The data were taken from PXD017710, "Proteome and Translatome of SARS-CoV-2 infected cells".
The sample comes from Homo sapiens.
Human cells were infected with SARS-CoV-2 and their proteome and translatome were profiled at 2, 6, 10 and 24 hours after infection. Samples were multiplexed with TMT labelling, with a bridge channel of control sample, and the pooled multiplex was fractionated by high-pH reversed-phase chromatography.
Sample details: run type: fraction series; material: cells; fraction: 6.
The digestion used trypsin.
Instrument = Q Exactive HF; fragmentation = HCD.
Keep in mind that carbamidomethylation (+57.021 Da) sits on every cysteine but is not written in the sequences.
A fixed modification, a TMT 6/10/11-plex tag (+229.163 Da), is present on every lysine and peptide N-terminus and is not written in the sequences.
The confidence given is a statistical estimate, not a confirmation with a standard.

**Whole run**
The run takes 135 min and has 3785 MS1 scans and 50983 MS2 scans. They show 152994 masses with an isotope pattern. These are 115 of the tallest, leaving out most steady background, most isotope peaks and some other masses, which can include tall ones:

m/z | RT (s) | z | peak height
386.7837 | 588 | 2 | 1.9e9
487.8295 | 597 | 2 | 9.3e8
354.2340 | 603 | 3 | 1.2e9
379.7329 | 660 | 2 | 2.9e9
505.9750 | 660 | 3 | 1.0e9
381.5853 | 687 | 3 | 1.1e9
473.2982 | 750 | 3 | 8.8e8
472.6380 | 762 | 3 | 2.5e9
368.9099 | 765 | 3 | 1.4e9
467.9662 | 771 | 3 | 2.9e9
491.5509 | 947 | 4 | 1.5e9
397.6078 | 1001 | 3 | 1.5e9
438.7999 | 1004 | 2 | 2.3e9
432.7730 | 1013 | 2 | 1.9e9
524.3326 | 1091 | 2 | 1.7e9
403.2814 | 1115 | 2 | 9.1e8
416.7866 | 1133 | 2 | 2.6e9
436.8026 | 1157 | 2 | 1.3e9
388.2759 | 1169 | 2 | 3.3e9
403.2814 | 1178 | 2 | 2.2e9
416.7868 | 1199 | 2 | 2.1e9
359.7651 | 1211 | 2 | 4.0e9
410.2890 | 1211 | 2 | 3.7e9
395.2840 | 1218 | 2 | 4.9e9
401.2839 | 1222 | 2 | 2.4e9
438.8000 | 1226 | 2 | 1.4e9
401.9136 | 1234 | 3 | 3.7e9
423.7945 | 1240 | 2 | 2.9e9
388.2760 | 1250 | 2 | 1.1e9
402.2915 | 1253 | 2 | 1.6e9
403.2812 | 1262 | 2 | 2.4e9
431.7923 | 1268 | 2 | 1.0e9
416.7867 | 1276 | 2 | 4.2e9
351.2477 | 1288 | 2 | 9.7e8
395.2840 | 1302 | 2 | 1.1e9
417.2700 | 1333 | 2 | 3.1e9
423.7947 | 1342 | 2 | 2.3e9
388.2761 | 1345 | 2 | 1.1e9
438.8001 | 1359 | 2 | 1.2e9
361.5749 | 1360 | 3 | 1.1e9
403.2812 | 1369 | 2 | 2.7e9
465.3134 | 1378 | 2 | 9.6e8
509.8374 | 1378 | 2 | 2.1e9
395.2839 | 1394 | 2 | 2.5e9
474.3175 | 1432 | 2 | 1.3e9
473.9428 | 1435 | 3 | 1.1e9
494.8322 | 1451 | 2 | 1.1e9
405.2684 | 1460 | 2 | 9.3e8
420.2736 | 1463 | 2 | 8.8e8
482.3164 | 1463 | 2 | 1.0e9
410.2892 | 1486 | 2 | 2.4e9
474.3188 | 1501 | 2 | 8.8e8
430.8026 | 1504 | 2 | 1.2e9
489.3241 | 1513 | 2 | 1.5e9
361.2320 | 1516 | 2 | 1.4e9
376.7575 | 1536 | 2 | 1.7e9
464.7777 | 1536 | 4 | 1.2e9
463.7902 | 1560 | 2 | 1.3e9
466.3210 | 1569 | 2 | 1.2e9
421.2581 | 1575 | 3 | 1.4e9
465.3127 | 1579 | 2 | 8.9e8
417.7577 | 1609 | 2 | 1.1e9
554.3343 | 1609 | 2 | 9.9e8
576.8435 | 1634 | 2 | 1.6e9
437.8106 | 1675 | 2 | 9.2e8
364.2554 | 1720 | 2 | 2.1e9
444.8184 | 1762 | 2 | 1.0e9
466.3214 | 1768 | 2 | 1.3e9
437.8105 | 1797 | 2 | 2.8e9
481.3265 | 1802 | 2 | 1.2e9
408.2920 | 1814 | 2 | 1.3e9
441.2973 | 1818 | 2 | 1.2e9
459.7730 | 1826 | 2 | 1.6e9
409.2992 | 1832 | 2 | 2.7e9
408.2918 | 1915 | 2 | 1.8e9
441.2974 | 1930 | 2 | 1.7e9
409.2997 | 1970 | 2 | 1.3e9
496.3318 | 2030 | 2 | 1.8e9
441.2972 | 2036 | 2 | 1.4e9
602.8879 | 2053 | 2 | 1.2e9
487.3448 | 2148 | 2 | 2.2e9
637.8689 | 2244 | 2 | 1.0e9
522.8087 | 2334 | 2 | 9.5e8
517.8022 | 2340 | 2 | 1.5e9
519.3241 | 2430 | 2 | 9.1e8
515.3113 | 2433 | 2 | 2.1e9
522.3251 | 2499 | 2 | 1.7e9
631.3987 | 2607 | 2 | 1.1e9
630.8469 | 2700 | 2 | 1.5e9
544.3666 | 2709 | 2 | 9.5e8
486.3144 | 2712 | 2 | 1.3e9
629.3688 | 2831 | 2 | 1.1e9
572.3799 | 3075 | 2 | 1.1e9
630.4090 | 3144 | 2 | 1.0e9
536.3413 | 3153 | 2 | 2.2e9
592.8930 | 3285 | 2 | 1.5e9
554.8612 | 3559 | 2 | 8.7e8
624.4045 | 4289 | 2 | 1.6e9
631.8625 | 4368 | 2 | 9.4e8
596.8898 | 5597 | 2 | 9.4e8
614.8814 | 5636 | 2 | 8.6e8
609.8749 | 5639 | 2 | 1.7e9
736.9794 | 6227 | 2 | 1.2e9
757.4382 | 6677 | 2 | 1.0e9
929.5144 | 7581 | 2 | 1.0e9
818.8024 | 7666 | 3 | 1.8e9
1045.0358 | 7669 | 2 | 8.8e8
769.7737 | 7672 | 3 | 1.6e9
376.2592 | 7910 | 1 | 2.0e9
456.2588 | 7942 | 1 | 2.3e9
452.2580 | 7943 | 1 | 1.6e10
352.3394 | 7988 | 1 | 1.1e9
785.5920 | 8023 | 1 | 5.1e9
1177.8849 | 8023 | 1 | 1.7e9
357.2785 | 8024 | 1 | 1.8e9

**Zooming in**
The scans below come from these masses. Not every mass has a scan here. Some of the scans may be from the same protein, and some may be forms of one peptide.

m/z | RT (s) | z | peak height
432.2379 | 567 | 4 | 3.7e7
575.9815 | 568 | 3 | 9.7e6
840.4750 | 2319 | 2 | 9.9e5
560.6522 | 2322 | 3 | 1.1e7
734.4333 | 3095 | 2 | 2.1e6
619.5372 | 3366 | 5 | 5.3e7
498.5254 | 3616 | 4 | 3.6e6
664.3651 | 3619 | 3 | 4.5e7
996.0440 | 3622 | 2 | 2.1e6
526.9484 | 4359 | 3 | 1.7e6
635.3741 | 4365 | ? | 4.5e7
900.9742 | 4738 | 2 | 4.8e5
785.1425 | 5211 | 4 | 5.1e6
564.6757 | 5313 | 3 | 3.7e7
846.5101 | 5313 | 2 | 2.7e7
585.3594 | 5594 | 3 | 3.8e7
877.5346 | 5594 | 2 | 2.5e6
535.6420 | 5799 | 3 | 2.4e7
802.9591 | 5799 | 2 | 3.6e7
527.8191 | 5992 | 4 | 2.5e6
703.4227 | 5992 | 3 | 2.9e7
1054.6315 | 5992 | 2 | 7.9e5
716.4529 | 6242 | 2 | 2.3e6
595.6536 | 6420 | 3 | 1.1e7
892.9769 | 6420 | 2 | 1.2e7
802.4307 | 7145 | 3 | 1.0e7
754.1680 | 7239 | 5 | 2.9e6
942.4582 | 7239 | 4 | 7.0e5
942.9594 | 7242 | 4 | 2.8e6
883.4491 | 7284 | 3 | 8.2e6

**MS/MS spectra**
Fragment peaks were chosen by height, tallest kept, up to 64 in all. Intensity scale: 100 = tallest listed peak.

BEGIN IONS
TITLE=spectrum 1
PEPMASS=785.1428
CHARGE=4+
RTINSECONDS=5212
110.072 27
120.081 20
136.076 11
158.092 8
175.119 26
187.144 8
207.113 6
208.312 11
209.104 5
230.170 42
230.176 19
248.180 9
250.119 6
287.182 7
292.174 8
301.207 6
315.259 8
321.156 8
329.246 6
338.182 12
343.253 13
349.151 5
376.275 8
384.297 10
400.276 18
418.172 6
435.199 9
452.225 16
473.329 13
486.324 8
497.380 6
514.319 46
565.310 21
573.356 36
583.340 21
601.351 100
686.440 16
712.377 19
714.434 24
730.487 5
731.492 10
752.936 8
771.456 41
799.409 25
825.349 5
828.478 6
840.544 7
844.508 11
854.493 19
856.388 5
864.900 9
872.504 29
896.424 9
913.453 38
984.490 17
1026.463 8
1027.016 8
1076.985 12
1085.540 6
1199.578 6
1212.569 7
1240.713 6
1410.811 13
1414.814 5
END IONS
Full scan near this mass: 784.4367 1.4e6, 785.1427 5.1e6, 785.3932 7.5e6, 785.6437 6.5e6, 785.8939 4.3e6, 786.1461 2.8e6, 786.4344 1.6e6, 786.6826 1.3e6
Shortlist:
- LGNSIGTLTAHDRDEENTANSFLNYR, 0.99
Peak identities: 601.351 b4, 514.319 b3, 230.170 intact tag, 771.456 b6, 913.453 y7, 573.356 a4, 872.504 b7, 110.072 immonium H, 175.119 y1, 799.409 y6, 714.434 b5, 583.340 b4-H2O, 565.310 y4, 120.081 immonium F, 854.493 b7-H2O, 712.377 y5, 400.276 b2, 984.490 y8, 452.225 y3, 686.440 a5, 343.253 b1, 1076.985 y18++, 338.182 y2, 136.076 immonium Y, 844.508 a7, 435.199 y3-NH3, 864.900 y14++, 896.424 y7-NH3, 315.259 a1, 486.324 a3, 321.156 y2-NH3, 1026.463 y17++, 158.092 y1-NH3, 1027.016 b17++, 1212.569 y21++, 1085.540 y9, 1199.578 y10, 349.151 NSF internal, 209.104 AH internal, 856.388 y14-NH3++

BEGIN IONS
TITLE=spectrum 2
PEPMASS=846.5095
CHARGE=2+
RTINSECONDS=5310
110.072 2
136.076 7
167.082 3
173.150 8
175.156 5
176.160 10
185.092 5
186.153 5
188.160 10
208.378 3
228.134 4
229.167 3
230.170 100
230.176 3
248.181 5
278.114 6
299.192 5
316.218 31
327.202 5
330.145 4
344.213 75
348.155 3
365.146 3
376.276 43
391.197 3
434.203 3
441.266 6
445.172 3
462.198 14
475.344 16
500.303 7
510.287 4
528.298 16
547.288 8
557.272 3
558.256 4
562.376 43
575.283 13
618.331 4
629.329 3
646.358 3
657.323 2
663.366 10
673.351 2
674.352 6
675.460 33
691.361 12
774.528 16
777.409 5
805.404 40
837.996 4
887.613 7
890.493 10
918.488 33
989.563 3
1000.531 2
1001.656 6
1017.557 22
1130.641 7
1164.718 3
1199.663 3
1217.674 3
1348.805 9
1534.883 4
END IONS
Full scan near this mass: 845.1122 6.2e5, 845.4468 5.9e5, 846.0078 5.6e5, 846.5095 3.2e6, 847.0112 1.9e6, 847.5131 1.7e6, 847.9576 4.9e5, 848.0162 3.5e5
Shortlist:
- NPSYNLVISVK, 0.99
Peak identities: 230.170 intact tag, 344.213 b1, 376.276 y1, 562.376 y3, 805.404 b5, 918.488 b6, 675.460 y4, 316.218 a1, 1017.557 b7, 774.528 y5, 528.298 b3, 475.344 y2, 462.198 PSYN internal, 575.283 PSYNL internal, 691.361 b4, 663.366 a4, 890.493 a6, 1348.805 y10, 1130.641 b8, 136.076 immonium Y, 500.303 a3, 887.613 y6, 1001.656 y7, 674.352 PSYNLV internal, 441.266 b2, 278.114 YN internal, 185.092 PS internal, 777.409 a5, 327.202 NLV internal, 330.145 PSY-H2O internal, 837.996 p-NH3++, 228.134 NL internal, 510.287 b3-H2O, 391.197 YNL internal, 1217.674 b9, 167.082 PS-H2O internal, 989.563 a7, 1164.718 y8, 1199.663 b9-H2O, 348.155 PSY internal, 365.146 SYN internal, 1000.531 b7-NH3, 673.351 b4-H2O

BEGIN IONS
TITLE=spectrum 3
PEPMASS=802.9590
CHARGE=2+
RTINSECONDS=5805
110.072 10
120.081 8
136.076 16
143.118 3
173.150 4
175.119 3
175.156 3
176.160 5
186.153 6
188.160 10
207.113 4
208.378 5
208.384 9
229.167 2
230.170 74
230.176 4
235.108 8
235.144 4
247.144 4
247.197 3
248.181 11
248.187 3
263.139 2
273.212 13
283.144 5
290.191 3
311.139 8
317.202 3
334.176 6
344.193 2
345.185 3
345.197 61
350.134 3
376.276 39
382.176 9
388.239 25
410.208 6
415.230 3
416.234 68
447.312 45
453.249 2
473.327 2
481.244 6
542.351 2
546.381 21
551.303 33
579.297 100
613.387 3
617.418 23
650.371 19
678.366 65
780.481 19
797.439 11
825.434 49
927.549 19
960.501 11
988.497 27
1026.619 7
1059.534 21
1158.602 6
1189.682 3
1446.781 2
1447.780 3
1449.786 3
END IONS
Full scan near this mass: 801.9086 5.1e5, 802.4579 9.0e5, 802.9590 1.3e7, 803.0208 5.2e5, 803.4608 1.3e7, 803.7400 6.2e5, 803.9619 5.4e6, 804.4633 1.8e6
Shortlist:
- DAYVFYAVAK, 0.99
Peak identities: 579.297 b3, 230.170 intact tag, 416.234 b2, 678.366 b4, 345.197 b1, 825.434 b5, 447.312 y2, 376.276 y1, 551.303 a3, 988.497 b6, 388.239 a2, 617.418 y4, 546.381 y3, 1059.534 b7, 927.549 y6, 780.481 y5, 650.371 a4, 136.076 immonium Y, 960.501 a6, 797.439 a5, 382.176 FYA internal, 120.081 immonium F, 311.139 FY internal, 235.108 AY internal, 1026.619 y7, 481.244 AYVF internal, 410.208 YVF internal, 1158.602 b8, 334.176 AYV internal, 283.144 FY-CO internal, 247.144 VF internal, 207.113 AY-CO internal, 235.144 YV-CO internal, 317.202 a1, 1189.682 y8, 263.139 YV internal

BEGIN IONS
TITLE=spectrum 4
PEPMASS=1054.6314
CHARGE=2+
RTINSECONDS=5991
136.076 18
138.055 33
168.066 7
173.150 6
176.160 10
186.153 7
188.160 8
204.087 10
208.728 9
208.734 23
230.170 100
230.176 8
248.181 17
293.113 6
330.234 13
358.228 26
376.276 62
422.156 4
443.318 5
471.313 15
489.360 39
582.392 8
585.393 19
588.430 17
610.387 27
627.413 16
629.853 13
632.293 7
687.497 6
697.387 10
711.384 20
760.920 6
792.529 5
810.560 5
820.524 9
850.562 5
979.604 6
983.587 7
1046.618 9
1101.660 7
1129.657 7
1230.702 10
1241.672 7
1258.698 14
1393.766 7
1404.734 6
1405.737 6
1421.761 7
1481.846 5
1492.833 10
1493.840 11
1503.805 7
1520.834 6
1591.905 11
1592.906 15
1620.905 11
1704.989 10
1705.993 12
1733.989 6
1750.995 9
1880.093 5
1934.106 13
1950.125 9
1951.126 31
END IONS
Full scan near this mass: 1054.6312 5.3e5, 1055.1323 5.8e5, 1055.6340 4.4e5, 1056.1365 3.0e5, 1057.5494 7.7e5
Shortlist:
- QLRPLYEEYVVLK, 0.99
Peak identities: 230.170 intact tag, 376.276 y1, 489.360 y2, 610.387 b3-NH3, 358.228 b1, 711.384 b9++, 136.076 immonium Y, 588.430 y3, 627.413 b3, 471.313 b2, 1258.698 b8, 629.853 b8++, 330.234 a1, 1493.840 a10 M+1, 1492.833 a10, 1230.702 a8, 820.524 b5-NH3, 1129.657 b7, 1101.660 a7, 632.293 PLYEE internal, 983.587 b6-NH3, 1393.766 a9, 1421.761 b9, 1503.805 b10-NH3, 1241.672 b8-NH3, 1405.737 b9-NH3 M+1, 687.497 y4, 1520.834 b10, 293.113 YE internal, 760.920 b10++, 979.604 y6, 1404.734 b9-NH3, 1733.989 y12-NH3, 850.562 y5, 1481.846 y10, 443.318 a2, 422.156 YEE internal

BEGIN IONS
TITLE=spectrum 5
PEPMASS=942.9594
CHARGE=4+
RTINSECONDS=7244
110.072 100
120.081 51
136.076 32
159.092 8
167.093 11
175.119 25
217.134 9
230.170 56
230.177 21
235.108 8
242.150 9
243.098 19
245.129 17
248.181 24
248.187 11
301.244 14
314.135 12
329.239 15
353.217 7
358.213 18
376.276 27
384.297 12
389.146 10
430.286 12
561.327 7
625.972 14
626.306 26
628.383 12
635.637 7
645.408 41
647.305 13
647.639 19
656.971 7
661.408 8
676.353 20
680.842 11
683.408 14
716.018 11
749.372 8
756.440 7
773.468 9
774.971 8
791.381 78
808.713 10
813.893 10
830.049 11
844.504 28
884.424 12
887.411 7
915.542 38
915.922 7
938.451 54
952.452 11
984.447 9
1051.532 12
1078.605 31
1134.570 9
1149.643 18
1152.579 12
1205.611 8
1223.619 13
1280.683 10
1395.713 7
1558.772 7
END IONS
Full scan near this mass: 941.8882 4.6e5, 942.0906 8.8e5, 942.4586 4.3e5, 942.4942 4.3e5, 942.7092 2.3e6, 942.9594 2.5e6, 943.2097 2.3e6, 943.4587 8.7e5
Shortlist:
- VTMDDFLTAHHEM(ox)GHIQYDMAYAAQPFLLR as its M+2 isotope, 0.99
Peak identities: 110.072 immonium H, 791.381 b5, 230.170 intact tag, 938.451 b6, 120.081 immonium F, 645.408 y5, 915.542 y8, 136.076 immonium Y, 1078.605 y9, 844.504 y7, 175.119 y1, 676.353 b4, 358.213 PFL internal, 1149.643 y10, 245.129 PF internal, 329.239 b1, 301.244 a1, 1223.619 b9, 1051.532 b7, 430.286 b2, 628.383 y5-NH3, 1152.579 b8, 680.842 b10++, 1280.683 y11, 813.893 b12++, 242.150 IQ internal, 1134.570 b8-H2O, 773.468 y6, 984.447 b15++, 217.134 PF-CO internal, 1205.611 b9-H2O, 749.372 b11++, 235.108 AY internal, 887.411 b13++, 756.440 y6-NH3, 561.327 b3, 1558.772 y13, 1395.713 y12, 915.922 b14++

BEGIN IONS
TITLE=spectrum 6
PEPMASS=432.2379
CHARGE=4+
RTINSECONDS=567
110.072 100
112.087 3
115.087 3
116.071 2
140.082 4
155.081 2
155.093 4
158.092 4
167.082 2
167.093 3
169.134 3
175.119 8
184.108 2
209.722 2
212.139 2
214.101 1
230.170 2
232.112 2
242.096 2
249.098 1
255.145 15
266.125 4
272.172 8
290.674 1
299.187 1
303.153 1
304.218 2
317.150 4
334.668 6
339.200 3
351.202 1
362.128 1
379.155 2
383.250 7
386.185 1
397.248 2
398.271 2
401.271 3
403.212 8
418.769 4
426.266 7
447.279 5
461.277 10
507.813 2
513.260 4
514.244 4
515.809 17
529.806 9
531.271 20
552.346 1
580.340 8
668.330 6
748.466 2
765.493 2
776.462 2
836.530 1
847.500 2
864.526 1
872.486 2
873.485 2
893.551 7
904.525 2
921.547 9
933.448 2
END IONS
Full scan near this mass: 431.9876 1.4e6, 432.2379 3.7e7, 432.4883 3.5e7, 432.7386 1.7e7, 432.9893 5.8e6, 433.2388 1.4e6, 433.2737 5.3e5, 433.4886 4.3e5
Shortlist:
- GRPGPVAGHHQMPR, 0.99
Peak identities: 110.072 immonium H, 531.271 y4, 255.145 y2-NH3, 461.277 b8++, 529.806 b9++, 921.547 b8, 403.212 y3, 175.119 y1, 272.172 y2, 580.340 b4-NH3, 893.551 a8, 426.266 b2-NH3, 334.668 y5++, 668.330 y5, 514.244 y4-NH3, 266.125 HQ internal, 513.260 y4-H2O, 158.092 y1-NH3, 112.087 immonium R-NH3, 339.200 b5-NH3++, 397.248 b6++, 230.170 intact tag, 904.525 b8-NH3, 776.462 b6-NH3, 847.500 b7-NH3, 933.448 y8, 155.081 PG internal, 299.187 b4++, 386.185 y3-NH3, 864.526 b7, 836.530 a7, 351.202 PGPV internal, 290.674 b4-NH3++

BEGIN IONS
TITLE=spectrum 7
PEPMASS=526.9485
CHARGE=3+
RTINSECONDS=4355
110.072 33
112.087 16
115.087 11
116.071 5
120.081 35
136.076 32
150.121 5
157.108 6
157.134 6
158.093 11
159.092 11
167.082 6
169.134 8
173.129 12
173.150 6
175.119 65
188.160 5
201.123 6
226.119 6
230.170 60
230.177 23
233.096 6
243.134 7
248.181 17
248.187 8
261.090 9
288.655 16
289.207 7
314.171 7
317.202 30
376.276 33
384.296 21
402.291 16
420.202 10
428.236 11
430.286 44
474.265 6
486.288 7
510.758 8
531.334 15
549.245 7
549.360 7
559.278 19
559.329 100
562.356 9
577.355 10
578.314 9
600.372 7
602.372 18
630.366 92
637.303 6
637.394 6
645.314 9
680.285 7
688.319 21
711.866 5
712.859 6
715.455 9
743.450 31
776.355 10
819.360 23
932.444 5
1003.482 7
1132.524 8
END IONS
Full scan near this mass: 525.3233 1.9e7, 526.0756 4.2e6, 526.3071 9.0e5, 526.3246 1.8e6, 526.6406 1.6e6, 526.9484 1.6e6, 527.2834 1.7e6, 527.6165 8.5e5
Shortlist:
- SIEALMEMNRR, 0.99
Peak identities: 559.329 b3, 630.366 b4, 175.119 y1, 230.170 intact tag, 430.286 b2, 743.450 b5, 317.202 b1, 819.360 y6-NH3, 688.319 y5-NH3, 559.278 y4-NH3, 602.372 a4, 402.291 a2, 288.655 y4++, 112.087 immonium R-NH3, 531.334 a3, 428.236 y3-NH3, 158.093 y1-NH3, 261.090 ME internal, 715.455 a5, 510.758 y8++, 1132.524 y9-NH3, 1003.482 y8-NH3, 289.207 a1, 243.134 IE internal, 314.171 IEA internal, 233.096 ME-CO internal, 157.108 y1-H2O, 932.444 y7-NH3

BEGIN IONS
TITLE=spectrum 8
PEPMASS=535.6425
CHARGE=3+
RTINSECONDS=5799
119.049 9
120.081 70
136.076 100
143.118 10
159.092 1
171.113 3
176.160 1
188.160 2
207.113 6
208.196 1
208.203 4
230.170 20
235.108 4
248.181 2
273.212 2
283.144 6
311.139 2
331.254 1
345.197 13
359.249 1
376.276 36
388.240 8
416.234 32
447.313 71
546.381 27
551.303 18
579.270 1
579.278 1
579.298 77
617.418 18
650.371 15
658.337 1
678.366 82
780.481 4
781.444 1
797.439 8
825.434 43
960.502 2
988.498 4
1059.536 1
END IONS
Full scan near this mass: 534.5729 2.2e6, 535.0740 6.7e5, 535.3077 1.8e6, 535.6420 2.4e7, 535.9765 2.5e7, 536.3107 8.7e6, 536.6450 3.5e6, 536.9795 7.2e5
Same neutral mass as scan 3, in a different charge state and at about the same time. Recurring here: that scan's b5, b6, b7, y1, y2, y3, y4 and y5.
Shortlist:
- DAYVFYAVAK, 0.99
Peak identities: 136.076 immonium Y, 678.366 b4, 579.298 b3, 447.313 y2, 120.081 immonium F, 825.434 b5, 376.276 y1, 416.234 b2, 546.381 y3, 230.170 intact tag, 617.418 y4, 551.303 a3, 650.371 a4, 345.197 b1, 143.118 AV-CO internal, 797.439 a5, 388.240 a2, 207.113 AY-CO internal, 283.144 FY-CO internal, 780.481 y5, 988.498 b6, 235.108 AY internal, 171.113 AV internal, 311.139 FY internal, 960.502 a6, 359.249 y1-NH3, 1059.536 b7

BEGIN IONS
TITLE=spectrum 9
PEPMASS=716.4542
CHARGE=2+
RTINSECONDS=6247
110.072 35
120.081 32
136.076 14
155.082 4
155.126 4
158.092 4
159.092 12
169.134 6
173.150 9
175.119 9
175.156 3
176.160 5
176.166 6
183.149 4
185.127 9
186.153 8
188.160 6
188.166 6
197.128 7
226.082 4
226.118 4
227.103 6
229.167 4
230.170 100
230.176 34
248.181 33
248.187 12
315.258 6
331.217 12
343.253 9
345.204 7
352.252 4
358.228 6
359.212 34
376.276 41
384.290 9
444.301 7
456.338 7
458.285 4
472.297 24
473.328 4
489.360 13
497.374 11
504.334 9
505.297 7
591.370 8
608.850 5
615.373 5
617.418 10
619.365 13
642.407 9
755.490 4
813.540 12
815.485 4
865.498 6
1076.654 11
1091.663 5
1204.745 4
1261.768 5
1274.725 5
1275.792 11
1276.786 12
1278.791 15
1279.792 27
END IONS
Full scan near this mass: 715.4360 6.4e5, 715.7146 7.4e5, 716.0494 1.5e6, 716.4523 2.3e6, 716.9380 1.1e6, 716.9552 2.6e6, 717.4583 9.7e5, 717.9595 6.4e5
Shortlist:
- ELFPVLQK, 0.98
Peak identities: 230.170 intact tag, 376.276 y1, 359.212 b1, 120.081 immonium F, 472.297 b2, 619.365 b3, 813.540 y5, 331.217 a1, 617.418 y3, 504.334 y2, 591.370 a3, 444.301 a2, 815.485 b5

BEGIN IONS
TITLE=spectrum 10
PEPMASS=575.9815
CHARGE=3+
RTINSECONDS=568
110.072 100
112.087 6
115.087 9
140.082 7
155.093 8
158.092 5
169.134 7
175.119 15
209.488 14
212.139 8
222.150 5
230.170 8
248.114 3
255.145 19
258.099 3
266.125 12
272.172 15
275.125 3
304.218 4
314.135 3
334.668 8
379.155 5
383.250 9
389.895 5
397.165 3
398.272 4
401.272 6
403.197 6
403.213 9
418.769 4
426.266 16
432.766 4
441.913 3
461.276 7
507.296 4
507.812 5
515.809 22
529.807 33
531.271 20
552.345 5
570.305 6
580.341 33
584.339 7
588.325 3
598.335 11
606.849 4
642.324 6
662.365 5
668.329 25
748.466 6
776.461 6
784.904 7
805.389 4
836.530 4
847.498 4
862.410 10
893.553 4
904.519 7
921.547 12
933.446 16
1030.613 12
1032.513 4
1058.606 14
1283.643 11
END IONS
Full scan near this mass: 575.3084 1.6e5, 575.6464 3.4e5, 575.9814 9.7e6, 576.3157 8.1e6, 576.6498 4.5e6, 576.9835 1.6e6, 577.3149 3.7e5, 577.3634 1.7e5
Same neutral mass as scan 6, at another charge and at about the same time. The peaks in common include scan 6's b9++, y1, y2, y3, y4, y5, y5++ and y8.
Shortlist:
- GRPGPVAGHHQMPR, 0.99
Peak identities: 110.072 immonium H, 580.341 b4-NH3, 529.807 b9++, 668.329 y5, 531.271 y4, 255.145 y2-NH3, 933.446 y8, 426.266 b2-NH3, 175.119 y1, 272.172 y2, 1058.606 b9, 1030.613 a9, 266.125 HQ internal, 921.547 b8, 1283.643 y12, 598.335 b10++, 862.410 y7, 403.213 y3, 334.668 y5++, 230.170 intact tag, 461.276 b8++, 904.519 b8-NH3, 112.087 immonium R-NH3, 403.197 y6++, 776.461 b6-NH3, 642.324 y12++, 570.305 p-NH3+++, 222.150 b2++, 158.092 y1-NH3, 662.365 b11++, 805.389 y6, 432.766 b7++, 1032.513 y9, 893.553 a8, 847.498 b7-NH3, 275.125 HH internal, 397.165 HQM internal

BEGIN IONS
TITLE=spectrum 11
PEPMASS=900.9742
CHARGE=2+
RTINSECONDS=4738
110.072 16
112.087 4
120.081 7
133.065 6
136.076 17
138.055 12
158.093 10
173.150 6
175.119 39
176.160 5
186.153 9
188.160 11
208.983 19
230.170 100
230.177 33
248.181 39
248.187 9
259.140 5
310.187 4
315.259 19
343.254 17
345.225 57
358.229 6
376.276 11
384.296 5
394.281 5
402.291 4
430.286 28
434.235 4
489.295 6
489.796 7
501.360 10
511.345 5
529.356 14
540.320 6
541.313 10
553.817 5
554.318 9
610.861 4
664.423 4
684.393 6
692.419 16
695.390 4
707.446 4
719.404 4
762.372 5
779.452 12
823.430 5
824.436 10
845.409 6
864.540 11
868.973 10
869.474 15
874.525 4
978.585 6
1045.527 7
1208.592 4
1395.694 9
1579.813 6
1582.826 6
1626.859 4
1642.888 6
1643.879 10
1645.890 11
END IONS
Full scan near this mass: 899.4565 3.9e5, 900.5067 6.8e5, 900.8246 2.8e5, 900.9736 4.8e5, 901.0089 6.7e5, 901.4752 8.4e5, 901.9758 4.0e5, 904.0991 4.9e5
Shortlist:
- ISVYSIM(ox)GGSTDGLR, 0.99
Peak identities: 230.170 intact tag, 345.225 y3, 175.119 y1, 430.286 b2, 315.259 a1, 343.254 b1, 136.076 immonium Y, 692.419 b4, 869.474 p-CH4SO++ M+1, 529.356 b3, 779.452 b5, 158.093 y1-NH3, 501.360 a3, 868.973 p-CH4SO++, 1045.527 y11-CH4SO, 845.409 y9-CH4SO, 511.345 b3-H2O, 762.372 y8, 402.291 a2, 112.087 immonium R-NH3, 1208.592 y12-CH4SO, 664.423 a4, 874.525 b6-H2O

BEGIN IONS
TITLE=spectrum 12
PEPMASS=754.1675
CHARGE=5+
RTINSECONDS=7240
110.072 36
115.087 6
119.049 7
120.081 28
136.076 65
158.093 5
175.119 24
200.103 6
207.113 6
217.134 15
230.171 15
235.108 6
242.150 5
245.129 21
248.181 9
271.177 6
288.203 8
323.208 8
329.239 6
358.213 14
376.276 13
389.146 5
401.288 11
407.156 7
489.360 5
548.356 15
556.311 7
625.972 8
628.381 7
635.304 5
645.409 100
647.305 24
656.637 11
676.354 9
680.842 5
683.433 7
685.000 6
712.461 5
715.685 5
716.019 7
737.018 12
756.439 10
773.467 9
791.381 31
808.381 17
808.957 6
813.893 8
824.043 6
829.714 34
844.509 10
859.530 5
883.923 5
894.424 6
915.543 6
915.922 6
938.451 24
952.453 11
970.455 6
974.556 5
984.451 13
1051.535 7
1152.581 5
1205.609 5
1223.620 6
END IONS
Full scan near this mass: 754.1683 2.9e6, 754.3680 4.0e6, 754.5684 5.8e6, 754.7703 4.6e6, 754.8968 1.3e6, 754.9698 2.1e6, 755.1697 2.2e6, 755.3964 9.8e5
Shortlist:
- VTMDDFLTAHHEM(ox)GHIQYDMAYAAQPFLLR, 0.98
Peak identities: 645.409 y5, 136.076 immonium Y, 110.072 immonium H, 829.714 b19+++, 791.381 b5, 120.081 immonium F, 175.119 y1, 938.451 b6, 245.129 PF internal, 230.171 intact tag, 548.356 y4, 217.134 PF-CO internal, 358.213 PFL internal, 984.451 b15++, 737.018 b17+++, 656.637 b15+++, 401.288 y3, 756.439 y6-NH3, 844.509 y7, 773.467 y6, 676.354 b4, 323.208 y5++, 813.893 b12++, 288.203 y2, 628.381 y5-NH3, 407.156 QYD internal, 1051.535 b7, 329.239 b1, 1223.620 b9, 200.103 AQ internal, 915.922 b14++, 235.108 AY internal, 207.113 AY-CO internal, 915.543 y8, 271.177 y2-NH3, 1205.609 b9-H2O, 680.842 b10++, 242.150 IQ internal, 158.093 y1-NH3, 1152.581 b8

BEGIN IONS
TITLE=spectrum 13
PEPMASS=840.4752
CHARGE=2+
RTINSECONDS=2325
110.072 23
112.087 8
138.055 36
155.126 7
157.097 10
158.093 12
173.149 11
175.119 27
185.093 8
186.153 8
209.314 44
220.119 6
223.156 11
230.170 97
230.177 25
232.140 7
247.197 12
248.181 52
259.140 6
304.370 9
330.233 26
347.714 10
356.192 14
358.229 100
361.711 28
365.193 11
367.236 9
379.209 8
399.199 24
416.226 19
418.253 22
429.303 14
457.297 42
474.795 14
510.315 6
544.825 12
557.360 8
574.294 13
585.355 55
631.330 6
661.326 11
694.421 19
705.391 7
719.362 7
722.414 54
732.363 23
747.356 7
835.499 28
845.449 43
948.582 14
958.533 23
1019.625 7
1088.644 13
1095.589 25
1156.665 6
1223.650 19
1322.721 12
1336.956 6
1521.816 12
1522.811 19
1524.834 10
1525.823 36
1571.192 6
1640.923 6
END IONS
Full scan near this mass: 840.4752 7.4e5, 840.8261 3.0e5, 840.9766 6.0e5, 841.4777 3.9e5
Shortlist:
- QVQHILASASPSGR, 0.99
Peak identities: 358.229 b1, 230.170 intact tag, 585.355 b3, 722.414 b4, 845.449 y9, 457.297 b2, 835.499 b5, 175.119 y1, 330.233 a1, 1095.589 y11, 399.199 y4-NH3, 110.072 immonium H, 732.363 y8, 958.533 y10, 694.421 a4, 1223.650 y12, 416.226 y4, 429.303 a2, 948.582 b6, 1088.644 b8-H2O, 574.294 y6, 544.825 b8-H2O++, 158.093 y1-NH3, 1322.721 y13, 661.326 y7, 365.193 VQH internal, 157.097 SP-CO internal, 557.360 a3, 379.209 QHI internal, 185.093 SP internal, 112.087 immonium R-NH3, 1019.625 b7, 705.391 b4-NH3, 232.140 y2, 510.315 b7++

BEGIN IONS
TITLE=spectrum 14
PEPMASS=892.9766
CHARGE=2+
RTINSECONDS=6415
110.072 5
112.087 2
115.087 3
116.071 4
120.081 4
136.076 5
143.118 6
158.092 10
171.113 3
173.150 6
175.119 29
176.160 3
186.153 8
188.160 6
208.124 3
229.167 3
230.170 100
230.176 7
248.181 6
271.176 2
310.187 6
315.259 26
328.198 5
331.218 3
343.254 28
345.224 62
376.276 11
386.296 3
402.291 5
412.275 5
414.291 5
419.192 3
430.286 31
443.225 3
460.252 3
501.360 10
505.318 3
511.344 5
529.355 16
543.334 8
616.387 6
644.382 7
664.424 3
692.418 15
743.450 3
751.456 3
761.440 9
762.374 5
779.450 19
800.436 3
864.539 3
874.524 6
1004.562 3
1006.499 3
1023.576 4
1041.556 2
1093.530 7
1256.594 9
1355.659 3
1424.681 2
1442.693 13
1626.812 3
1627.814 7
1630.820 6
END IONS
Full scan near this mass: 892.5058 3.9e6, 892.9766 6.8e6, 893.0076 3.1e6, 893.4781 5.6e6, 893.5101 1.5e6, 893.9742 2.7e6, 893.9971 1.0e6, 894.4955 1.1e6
Relative to scan 11, the neutral mass is about 16.00 Da lighter. Shared peaks include that scan's b1, b2, b3, b4, b5, y1, y3 and y8.
Shortlist:
- ISVYSIMGGSTDGLR, 0.99
Peak identities: 230.170 intact tag, 345.224 y3, 430.286 b2, 175.119 y1, 343.254 b1, 315.259 a1, 779.450 b5, 529.355 b3, 692.418 b4, 1442.693 y14, 158.092 y1-NH3, 501.360 a3, 761.440 b5-H2O, 1256.594 y12, 1093.530 y11, 143.118 GL-CO internal, 874.524 b6-H2O, 136.076 immonium Y, 511.344 b3-H2O, 762.374 y8, 328.198 y3-NH3, 402.291 a2, 412.275 b2-H2O, 1023.576 b7, 664.424 a4, 751.456 a5, 1355.659 y13, 171.113 GL internal, 1006.499 y10, 460.252 y4, 443.225 y4-NH3, 271.176 y2-NH3, 112.087 immonium R-NH3, 1424.681 y14-H2O
Further peaks fit a co-eluting peptide: LAETVFNFQEK/2 at m/z 892.50, with 376.276 y1, 414.291 b2, 505.318 y2, 543.334 b3, 644.382 b4, 743.450 b5, 1004.562 b7, 1041.556 y6

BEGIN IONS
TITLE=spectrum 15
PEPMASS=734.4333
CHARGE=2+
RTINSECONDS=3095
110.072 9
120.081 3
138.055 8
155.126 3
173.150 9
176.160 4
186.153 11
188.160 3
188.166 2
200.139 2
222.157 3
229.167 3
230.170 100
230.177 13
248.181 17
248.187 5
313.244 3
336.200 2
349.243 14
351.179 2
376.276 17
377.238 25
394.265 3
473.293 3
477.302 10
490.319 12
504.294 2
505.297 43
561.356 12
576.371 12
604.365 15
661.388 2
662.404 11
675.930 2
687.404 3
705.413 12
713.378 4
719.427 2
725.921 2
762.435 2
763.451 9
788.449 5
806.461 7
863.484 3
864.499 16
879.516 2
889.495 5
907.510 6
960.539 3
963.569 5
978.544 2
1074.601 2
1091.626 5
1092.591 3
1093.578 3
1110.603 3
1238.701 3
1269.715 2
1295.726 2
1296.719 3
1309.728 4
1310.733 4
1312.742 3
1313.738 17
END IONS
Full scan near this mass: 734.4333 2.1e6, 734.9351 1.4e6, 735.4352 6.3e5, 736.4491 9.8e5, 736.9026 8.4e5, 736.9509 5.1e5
Shortlist:
- FQVTTTANK, 0.99
Peak identities: 230.170 intact tag, 505.297 b2, 377.238 b1, 376.276 y1, 864.499 y6, 604.365 b3, 349.243 a1, 490.319 y2, 705.413 b4, 561.356 y3, 576.371 a3, 662.404 y4, 477.302 a2, 763.451 y5, 806.461 b5, 907.510 b6, 963.569 y7, 788.449 b5-H2O, 1091.626 y8, 889.495 b6-H2O, 120.081 immonium F, 473.293 y2-NH3, 687.404 b4-H2O, 1092.591 b8, 960.539 b7-H2O, 1074.601 y8-NH3, 879.516 a6, 725.921 p-NH3++, 978.544 b7

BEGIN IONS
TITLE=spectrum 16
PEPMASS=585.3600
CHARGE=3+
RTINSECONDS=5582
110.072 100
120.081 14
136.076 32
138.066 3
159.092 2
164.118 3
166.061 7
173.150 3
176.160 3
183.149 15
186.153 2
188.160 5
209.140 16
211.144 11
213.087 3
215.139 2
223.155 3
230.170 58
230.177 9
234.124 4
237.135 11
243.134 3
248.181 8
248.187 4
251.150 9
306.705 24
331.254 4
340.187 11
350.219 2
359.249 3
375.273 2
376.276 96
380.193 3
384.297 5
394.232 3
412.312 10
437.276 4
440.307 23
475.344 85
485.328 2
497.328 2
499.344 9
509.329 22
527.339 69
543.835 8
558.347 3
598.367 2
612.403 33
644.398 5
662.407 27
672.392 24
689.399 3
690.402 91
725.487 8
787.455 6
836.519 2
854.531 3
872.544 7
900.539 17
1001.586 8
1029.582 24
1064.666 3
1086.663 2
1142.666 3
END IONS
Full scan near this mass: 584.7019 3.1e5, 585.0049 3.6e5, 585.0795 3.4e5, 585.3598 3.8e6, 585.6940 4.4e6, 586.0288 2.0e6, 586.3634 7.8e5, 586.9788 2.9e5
Shortlist:
- PLSYPLEIHVK, 0.99
Peak identities: 110.072 immonium H, 376.276 y1, 690.402 b4, 475.344 y2, 527.339 b3, 230.170 intact tag, 612.403 y3, 136.076 immonium Y, 662.407 a4, 672.392 b4-H2O, 1029.582 b7, 306.705 y3++, 440.307 b2, 509.329 b3-H2O, 900.539 b6, 209.140 HV-CO internal, 183.149 PL-CO internal, 237.135 HV internal, 340.187 PLE internal, 211.144 PL internal, 412.312 a2, 251.150 IH internal, 499.344 a3, 1001.586 a7, 725.487 y4, 872.544 a6, 787.455 b5, 380.193 EIH internal, 359.249 y1-NH3, 1142.666 b8, 1064.666 y7, 854.531 y5, 223.155 IH-CO internal, 689.399 PLEIHV internal, 243.134 LE internal, 350.219 IHV internal, 215.139 LE-CO internal, 836.519 y5-H2O

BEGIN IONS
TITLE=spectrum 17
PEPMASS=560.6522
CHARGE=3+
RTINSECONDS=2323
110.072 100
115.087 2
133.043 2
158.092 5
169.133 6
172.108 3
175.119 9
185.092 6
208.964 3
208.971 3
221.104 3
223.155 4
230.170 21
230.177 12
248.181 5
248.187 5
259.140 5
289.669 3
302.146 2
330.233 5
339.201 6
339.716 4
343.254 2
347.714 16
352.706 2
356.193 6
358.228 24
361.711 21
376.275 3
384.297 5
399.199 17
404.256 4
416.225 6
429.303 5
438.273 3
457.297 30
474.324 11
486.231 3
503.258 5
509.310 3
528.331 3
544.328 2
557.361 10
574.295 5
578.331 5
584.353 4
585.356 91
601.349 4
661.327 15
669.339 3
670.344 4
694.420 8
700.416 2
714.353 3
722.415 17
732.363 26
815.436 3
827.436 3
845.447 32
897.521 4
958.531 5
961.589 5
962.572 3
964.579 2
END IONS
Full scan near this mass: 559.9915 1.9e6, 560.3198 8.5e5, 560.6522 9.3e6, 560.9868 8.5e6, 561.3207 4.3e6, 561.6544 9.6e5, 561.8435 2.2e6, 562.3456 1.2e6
The same neutral mass as scan 13, at another charge and at about the same time. Recurring here: that scan's b4, y1, y4, y6, y7, y8, y9 and y10.
Shortlist:
- QVQHILASASPSGR, 0.99
Peak identities: 110.072 immonium H, 585.356 b3, 845.447 y9, 457.297 b2, 732.363 y8, 358.228 b1, 230.170 intact tag, 361.711 b4++, 722.415 b4, 399.199 y4-NH3, 661.327 y7, 557.361 a3, 175.119 y1, 694.420 a4, 416.225 y4, 185.092 SP internal, 503.258 y5, 429.303 a2, 574.295 y6, 330.233 a1, 158.092 y1-NH3, 958.531 y10, 486.231 y5-NH3, 714.353 y8-H2O, 827.436 y9-H2O, 302.146 y3-NH3, 352.706 b4-H2O++

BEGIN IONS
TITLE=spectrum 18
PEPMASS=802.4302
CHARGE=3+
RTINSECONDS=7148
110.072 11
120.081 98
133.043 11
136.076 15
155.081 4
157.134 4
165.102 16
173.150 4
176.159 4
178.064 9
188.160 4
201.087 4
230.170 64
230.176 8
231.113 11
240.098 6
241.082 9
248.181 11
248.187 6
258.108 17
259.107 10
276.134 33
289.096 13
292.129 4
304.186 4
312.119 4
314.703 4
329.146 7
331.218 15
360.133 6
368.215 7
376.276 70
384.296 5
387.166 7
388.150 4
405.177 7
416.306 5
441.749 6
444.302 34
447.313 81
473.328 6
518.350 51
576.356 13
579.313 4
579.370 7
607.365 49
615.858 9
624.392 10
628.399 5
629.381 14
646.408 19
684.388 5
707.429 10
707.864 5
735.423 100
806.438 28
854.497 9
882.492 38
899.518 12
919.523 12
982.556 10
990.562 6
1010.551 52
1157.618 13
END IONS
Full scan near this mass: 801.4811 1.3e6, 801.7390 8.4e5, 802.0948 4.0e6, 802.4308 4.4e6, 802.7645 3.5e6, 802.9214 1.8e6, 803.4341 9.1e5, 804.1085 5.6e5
Shortlist:
- TLYQFQFQEALCQAAK as its M+1 isotope, 0.99
Peak identities: 735.423 b4, 120.081 immonium F, 447.313 y2, 376.276 y1, 230.170 intact tag, 1010.551 b6, 518.350 y3, 607.365 b3, 882.492 b5, 444.302 b2, 276.134 QF internal, 806.438 y5, 646.408 y4, 258.108 QE internal, 136.076 immonium Y, 331.218 b1, 629.381 y4-NH3, 289.096 CQ internal, 1157.618 b7, 919.523 y6, 133.043 immonium C(cam), 982.556 a6, 707.429 a4, 854.497 a5, 329.146 QEA internal, 579.370 a3, 405.177 FQE internal, 387.166 FQE-H2O internal, 360.133 CQA internal, 990.562 y7, 240.098 QE-H2O internal, 416.306 a2, 628.399 y4-H2O, 201.087 EA internal, 292.129 YQ internal

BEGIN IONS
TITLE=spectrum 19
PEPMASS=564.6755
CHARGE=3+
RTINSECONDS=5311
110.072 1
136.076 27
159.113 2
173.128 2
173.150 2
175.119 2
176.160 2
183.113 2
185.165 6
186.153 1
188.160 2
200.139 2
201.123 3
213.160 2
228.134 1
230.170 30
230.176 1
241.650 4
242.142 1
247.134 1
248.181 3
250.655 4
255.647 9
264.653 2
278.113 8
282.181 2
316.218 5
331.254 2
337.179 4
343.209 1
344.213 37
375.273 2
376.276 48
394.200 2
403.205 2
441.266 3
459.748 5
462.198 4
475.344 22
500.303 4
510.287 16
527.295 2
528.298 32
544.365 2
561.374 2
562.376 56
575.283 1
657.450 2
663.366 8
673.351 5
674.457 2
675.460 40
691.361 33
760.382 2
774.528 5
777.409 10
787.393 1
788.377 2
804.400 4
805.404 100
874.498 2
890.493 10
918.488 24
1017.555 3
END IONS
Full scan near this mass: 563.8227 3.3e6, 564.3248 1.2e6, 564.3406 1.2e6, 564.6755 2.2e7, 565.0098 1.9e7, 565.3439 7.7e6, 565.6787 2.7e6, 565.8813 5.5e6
The same neutral mass as scan 2, at another charge and at about the same time. Shared peaks include that scan's b5, b6, b7, y1, y2, y3, y4 and y5.
Shortlist:
- NPSYNLVISVK, 0.99
Peak identities: 805.404 b5, 562.376 y3, 376.276 y1, 675.460 y4, 344.213 b1, 691.361 b4, 528.298 b3, 230.170 intact tag, 136.076 immonium Y, 918.488 b6, 475.344 y2, 510.287 b3-H2O, 777.409 a5, 890.493 a6, 278.113 YN internal, 663.366 a4, 185.165 LV-CO internal, 316.218 a1, 673.351 b4-H2O, 774.528 y5, 500.303 a3, 462.198 PSYN internal, 1017.555 b7, 441.266 b2, 201.123 IS internal, 544.365 y3-H2O, 173.128 IS-CO internal, 200.139 NL-CO internal, 183.113 IS-H2O internal, 657.450 y4-H2O, 213.160 LV internal, 788.377 b5-NH3, 228.134 NL internal, 787.393 b5-H2O, 575.283 PSYNL internal

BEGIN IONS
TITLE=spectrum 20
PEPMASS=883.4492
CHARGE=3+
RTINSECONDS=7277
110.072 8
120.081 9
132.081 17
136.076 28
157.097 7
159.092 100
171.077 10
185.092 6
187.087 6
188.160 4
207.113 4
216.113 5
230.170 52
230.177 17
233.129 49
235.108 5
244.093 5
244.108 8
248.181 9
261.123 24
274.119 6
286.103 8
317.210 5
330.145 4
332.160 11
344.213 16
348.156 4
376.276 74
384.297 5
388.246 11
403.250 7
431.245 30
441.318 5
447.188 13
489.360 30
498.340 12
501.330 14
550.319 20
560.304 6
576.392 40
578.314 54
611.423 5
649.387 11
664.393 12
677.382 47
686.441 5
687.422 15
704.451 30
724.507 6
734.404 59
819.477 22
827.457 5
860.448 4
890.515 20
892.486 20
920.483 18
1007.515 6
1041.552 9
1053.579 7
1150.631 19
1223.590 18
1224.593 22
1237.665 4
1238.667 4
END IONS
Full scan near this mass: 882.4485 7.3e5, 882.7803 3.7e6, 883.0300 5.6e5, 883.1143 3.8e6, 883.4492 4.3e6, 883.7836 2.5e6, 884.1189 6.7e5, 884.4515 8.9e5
Shortlist:
- NSFVGWSTDWSPYADQSIK as its M+2 isotope, 0.99
Peak identities: 159.092 immonium W, 376.276 y1, 734.404 b5, 578.314 b3, 230.170 intact tag, 233.129 PY-CO internal, 677.382 b4, 576.392 y3, 704.451 y4, 431.245 b2, 489.360 y2, 136.076 immonium Y, 261.123 PY internal, 1224.593 b9 M+1, 819.477 y5, 550.319 a3, 892.486 a6, 890.515 y6, 1150.631 y8, 1223.590 b9, 920.483 b6, 344.213 b1, 687.422 y4-NH3, 447.188 PYAD internal, 649.387 a4, 332.160 PYA internal, 120.081 immonium F, 244.108 GW internal, 403.250 a2, 1053.579 y7, 157.097 VG internal, 560.304 b3-H2O, 185.092 SP internal, 1007.515 b7, 274.119 WS internal, 686.441 y4-H2O, 235.108 SF internal, 216.113 GW-CO internal, 244.093 DQ internal, 348.156 SPY internal, 207.113 SF-CO internal, 330.145 SPY-H2O internal, 1238.667 y9 M+1, 1237.665 y9

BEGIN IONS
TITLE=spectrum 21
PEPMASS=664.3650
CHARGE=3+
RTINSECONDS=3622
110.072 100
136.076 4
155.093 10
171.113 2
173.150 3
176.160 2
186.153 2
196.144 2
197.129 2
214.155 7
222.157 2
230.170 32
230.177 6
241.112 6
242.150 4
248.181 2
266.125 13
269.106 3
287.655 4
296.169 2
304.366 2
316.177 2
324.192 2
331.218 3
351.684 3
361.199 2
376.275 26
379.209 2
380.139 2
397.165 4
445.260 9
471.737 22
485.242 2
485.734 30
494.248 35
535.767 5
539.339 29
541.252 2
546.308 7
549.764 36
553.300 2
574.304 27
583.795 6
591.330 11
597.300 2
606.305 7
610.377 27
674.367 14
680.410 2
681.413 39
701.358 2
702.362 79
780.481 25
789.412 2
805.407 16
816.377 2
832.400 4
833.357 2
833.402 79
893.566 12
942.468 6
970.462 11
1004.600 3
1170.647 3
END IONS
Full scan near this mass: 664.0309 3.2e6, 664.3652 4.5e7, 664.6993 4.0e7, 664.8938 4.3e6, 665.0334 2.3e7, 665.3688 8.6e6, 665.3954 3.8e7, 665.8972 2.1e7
Shortlist:
- TNEQMHQLVAAYK, 0.99
Peak identities: 110.072 immonium H, 833.402 b5, 702.362 b4, 681.413 y4, 549.764 b7++, 230.170 intact tag, 485.734 b6++, 539.339 y2, 574.304 b3, 610.377 y3, 376.275 y1, 780.481 y5, 805.407 a5, 674.367 a4, 266.125 HQ internal, 893.566 y6, 970.462 b6, 445.260 b2, 606.305 b8++, 546.308 a3, 214.155 QL-CO internal, 942.468 a6, 241.112 MH-CO internal, 242.150 QL internal, 136.076 immonium Y, 397.165 QMH internal, 269.106 MH internal, 331.218 b1, 1004.600 y7-NH3, 816.377 b5-NH3, 541.252 b7-NH3++, 379.209 HQL internal, 171.113 VA internal, 597.300 b8-H2O++

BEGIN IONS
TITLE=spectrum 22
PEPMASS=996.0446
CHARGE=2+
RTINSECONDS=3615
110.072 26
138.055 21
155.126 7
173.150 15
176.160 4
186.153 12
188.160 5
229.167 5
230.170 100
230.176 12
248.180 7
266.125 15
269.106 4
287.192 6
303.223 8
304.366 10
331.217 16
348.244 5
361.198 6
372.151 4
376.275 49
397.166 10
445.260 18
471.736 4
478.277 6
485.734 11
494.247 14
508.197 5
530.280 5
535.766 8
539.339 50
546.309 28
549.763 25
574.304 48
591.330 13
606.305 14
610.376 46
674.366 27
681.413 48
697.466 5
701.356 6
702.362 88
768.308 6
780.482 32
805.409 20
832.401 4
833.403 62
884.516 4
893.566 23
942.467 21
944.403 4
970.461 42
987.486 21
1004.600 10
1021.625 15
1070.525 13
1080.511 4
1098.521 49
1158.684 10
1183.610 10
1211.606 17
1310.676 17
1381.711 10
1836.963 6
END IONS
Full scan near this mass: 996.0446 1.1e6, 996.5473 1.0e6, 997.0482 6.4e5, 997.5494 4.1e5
Same neutral mass as scan 21, in a different charge state and at about the same time. Shared peaks include that scan's b7++, b8++, y1, y2, y3, y4, y5 and y6.
Shortlist:
- TNEQMHQLVAAYK, 0.99
Peak identities: 230.170 intact tag, 702.362 b4, 833.403 b5, 539.339 y2, 1098.521 b7, 376.275 y1, 681.413 y4, 574.304 b3, 610.376 y3, 970.461 b6, 780.482 y5, 546.309 a3, 674.366 a4, 110.072 immonium H, 549.763 b7++, 893.566 y6, 942.467 a6, 805.409 a5, 445.260 b2, 1211.606 b8, 1310.676 b9, 331.217 b1, 1021.625 y7, 266.125 HQ internal, 606.305 b8++, 1070.525 a7, 485.734 b6++, 397.166 QMH internal, 1004.600 y7-NH3, 1183.610 a8, 1158.684 y8, 1381.711 b10, 303.223 a1, 478.277 HQLV internal, 269.106 MH internal, 1080.511 b7-H2O, 372.151 NEQ internal

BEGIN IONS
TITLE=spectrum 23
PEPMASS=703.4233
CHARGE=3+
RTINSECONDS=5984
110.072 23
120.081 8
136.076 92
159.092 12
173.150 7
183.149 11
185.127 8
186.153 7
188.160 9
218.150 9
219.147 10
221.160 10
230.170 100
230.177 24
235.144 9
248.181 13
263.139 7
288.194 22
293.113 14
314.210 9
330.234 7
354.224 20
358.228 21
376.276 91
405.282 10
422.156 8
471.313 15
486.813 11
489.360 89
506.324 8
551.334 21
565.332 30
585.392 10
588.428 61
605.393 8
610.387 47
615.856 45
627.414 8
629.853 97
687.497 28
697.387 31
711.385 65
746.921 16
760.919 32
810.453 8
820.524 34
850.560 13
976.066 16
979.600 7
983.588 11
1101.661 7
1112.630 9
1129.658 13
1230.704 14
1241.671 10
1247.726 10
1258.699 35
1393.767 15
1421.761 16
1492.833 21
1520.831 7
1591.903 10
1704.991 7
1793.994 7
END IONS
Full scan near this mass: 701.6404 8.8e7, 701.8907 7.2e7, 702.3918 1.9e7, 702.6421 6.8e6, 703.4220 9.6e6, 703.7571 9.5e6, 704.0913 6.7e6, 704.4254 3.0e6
Same neutral mass as scan 4, at another charge and at about the same time. Shared peaks include scan 4's b10, b10++, y1, y2, y3, y4, y5 and y6.
Shortlist:
- QLRPLYEEYVVLK, 0.99
Peak identities: 230.170 intact tag, 629.853 b8++, 136.076 immonium Y, 376.276 y1, 489.360 y2, 711.385 b9++, 588.428 y3, 610.387 b3-NH3, 1258.699 b8, 820.524 b5-NH3, 760.919 b10++, 565.332 b7++, 687.497 y4, 1492.833 a10, 358.228 b1, 354.224 b4-NH3++, 1421.761 b9, 1393.767 a9, 471.313 b2, 1230.704 a8, 293.113 YE internal, 850.560 y5, 1129.658 b7, 983.588 b6-NH3, 1241.671 b8-NH3, 1112.630 b7-NH3, 235.144 YV-CO internal, 314.210 b3++, 810.453 b11++, 422.156 YEE internal, 627.414 b3, 330.234 a1, 1520.831 b10, 1101.661 a7, 263.139 YV internal, 979.600 y6

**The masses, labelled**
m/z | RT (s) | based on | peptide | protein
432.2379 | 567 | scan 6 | GRPGPVAGHHQMPR | SEC31A
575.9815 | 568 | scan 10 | GRPGPVAGHHQMPR | SEC31A
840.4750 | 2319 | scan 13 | QVQHILASASPSGR | SEC31A
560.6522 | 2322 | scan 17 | QVQHILASASPSGR | SEC31A
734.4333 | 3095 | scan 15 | FQVTTTANK | WNK1
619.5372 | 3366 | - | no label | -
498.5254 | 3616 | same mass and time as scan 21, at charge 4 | TNEQMHQLVAAYK | ANXA6
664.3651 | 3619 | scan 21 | TNEQMHQLVAAYK | ANXA6
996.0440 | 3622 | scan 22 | TNEQMHQLVAAYK | ANXA6
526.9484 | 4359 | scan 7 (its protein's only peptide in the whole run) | SIEALMEMNRR | DLG3 (rests on one peptide)
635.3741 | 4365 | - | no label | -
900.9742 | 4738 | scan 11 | ISVYSIM(ox)GGSTDGLR | SEC31A
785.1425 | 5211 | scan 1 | LGNSIGTLTAHDRDEENTANSFLNYR | CDH17
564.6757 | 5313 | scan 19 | NPSYNLVISVK | CDH17
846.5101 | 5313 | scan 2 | NPSYNLVISVK | CDH17
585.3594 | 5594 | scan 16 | PLSYPLEIHVK | CDH17
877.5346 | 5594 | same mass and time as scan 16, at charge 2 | PLSYPLEIHVK | CDH17
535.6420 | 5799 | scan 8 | DAYVFYAVAK | CDH17
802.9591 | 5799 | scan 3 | DAYVFYAVAK | CDH17
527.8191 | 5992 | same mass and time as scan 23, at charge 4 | QLRPLYEEYVVLK | ACE2
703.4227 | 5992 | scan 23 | QLRPLYEEYVVLK | ACE2
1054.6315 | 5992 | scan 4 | QLRPLYEEYVVLK | ACE2
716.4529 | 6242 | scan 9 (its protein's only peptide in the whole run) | ELFPVLQK | BRAT1 (rests on one peptide)
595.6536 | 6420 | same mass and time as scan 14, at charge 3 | ISVYSIMGGSTDGLR | SEC31A
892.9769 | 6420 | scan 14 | ISVYSIMGGSTDGLR | SEC31A
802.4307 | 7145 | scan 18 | TLYQFQFQEALCQAAK as its M+1 isotope | ACE2
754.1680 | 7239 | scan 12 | VTMDDFLTAHHEM(ox)GHIQYDMAYAAQPFLLR | ACE2
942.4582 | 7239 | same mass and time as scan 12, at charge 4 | VTMDDFLTAHHEM(ox)GHIQYDMAYAAQPFLLR | ACE2
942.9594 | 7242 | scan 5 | VTMDDFLTAHHEM(ox)GHIQYDMAYAAQPFLLR as its M+2 isotope | ACE2
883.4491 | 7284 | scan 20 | NSFVGWSTDWSPYADQSIK as its M+2 isotope | ACE2

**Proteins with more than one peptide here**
- Scans 1, 2, 3, 8, 16 and 19: 4 peptides of Cadherin-17 (CDH17, Q12864). These scans cover residues 204-214, 304-313, 319-329 and 355-380 of its 832 residues.
- Scans 4, 5, 12, 18, 20 and 23: 4 peptides of Angiotensin-converting enzyme 2 (ACE2, Q9BYF1). These scans cover residues 175-187, 364-393, 519-534 and 601-619 of its 805 residues.
- Scans 6, 10, 11, 13, 14 and 17: 3 peptides of Protein transport protein Sec31A (SEC31A, O94979). These scans cover residues 179-192, 328-342 and 812-825 of its 1220 residues.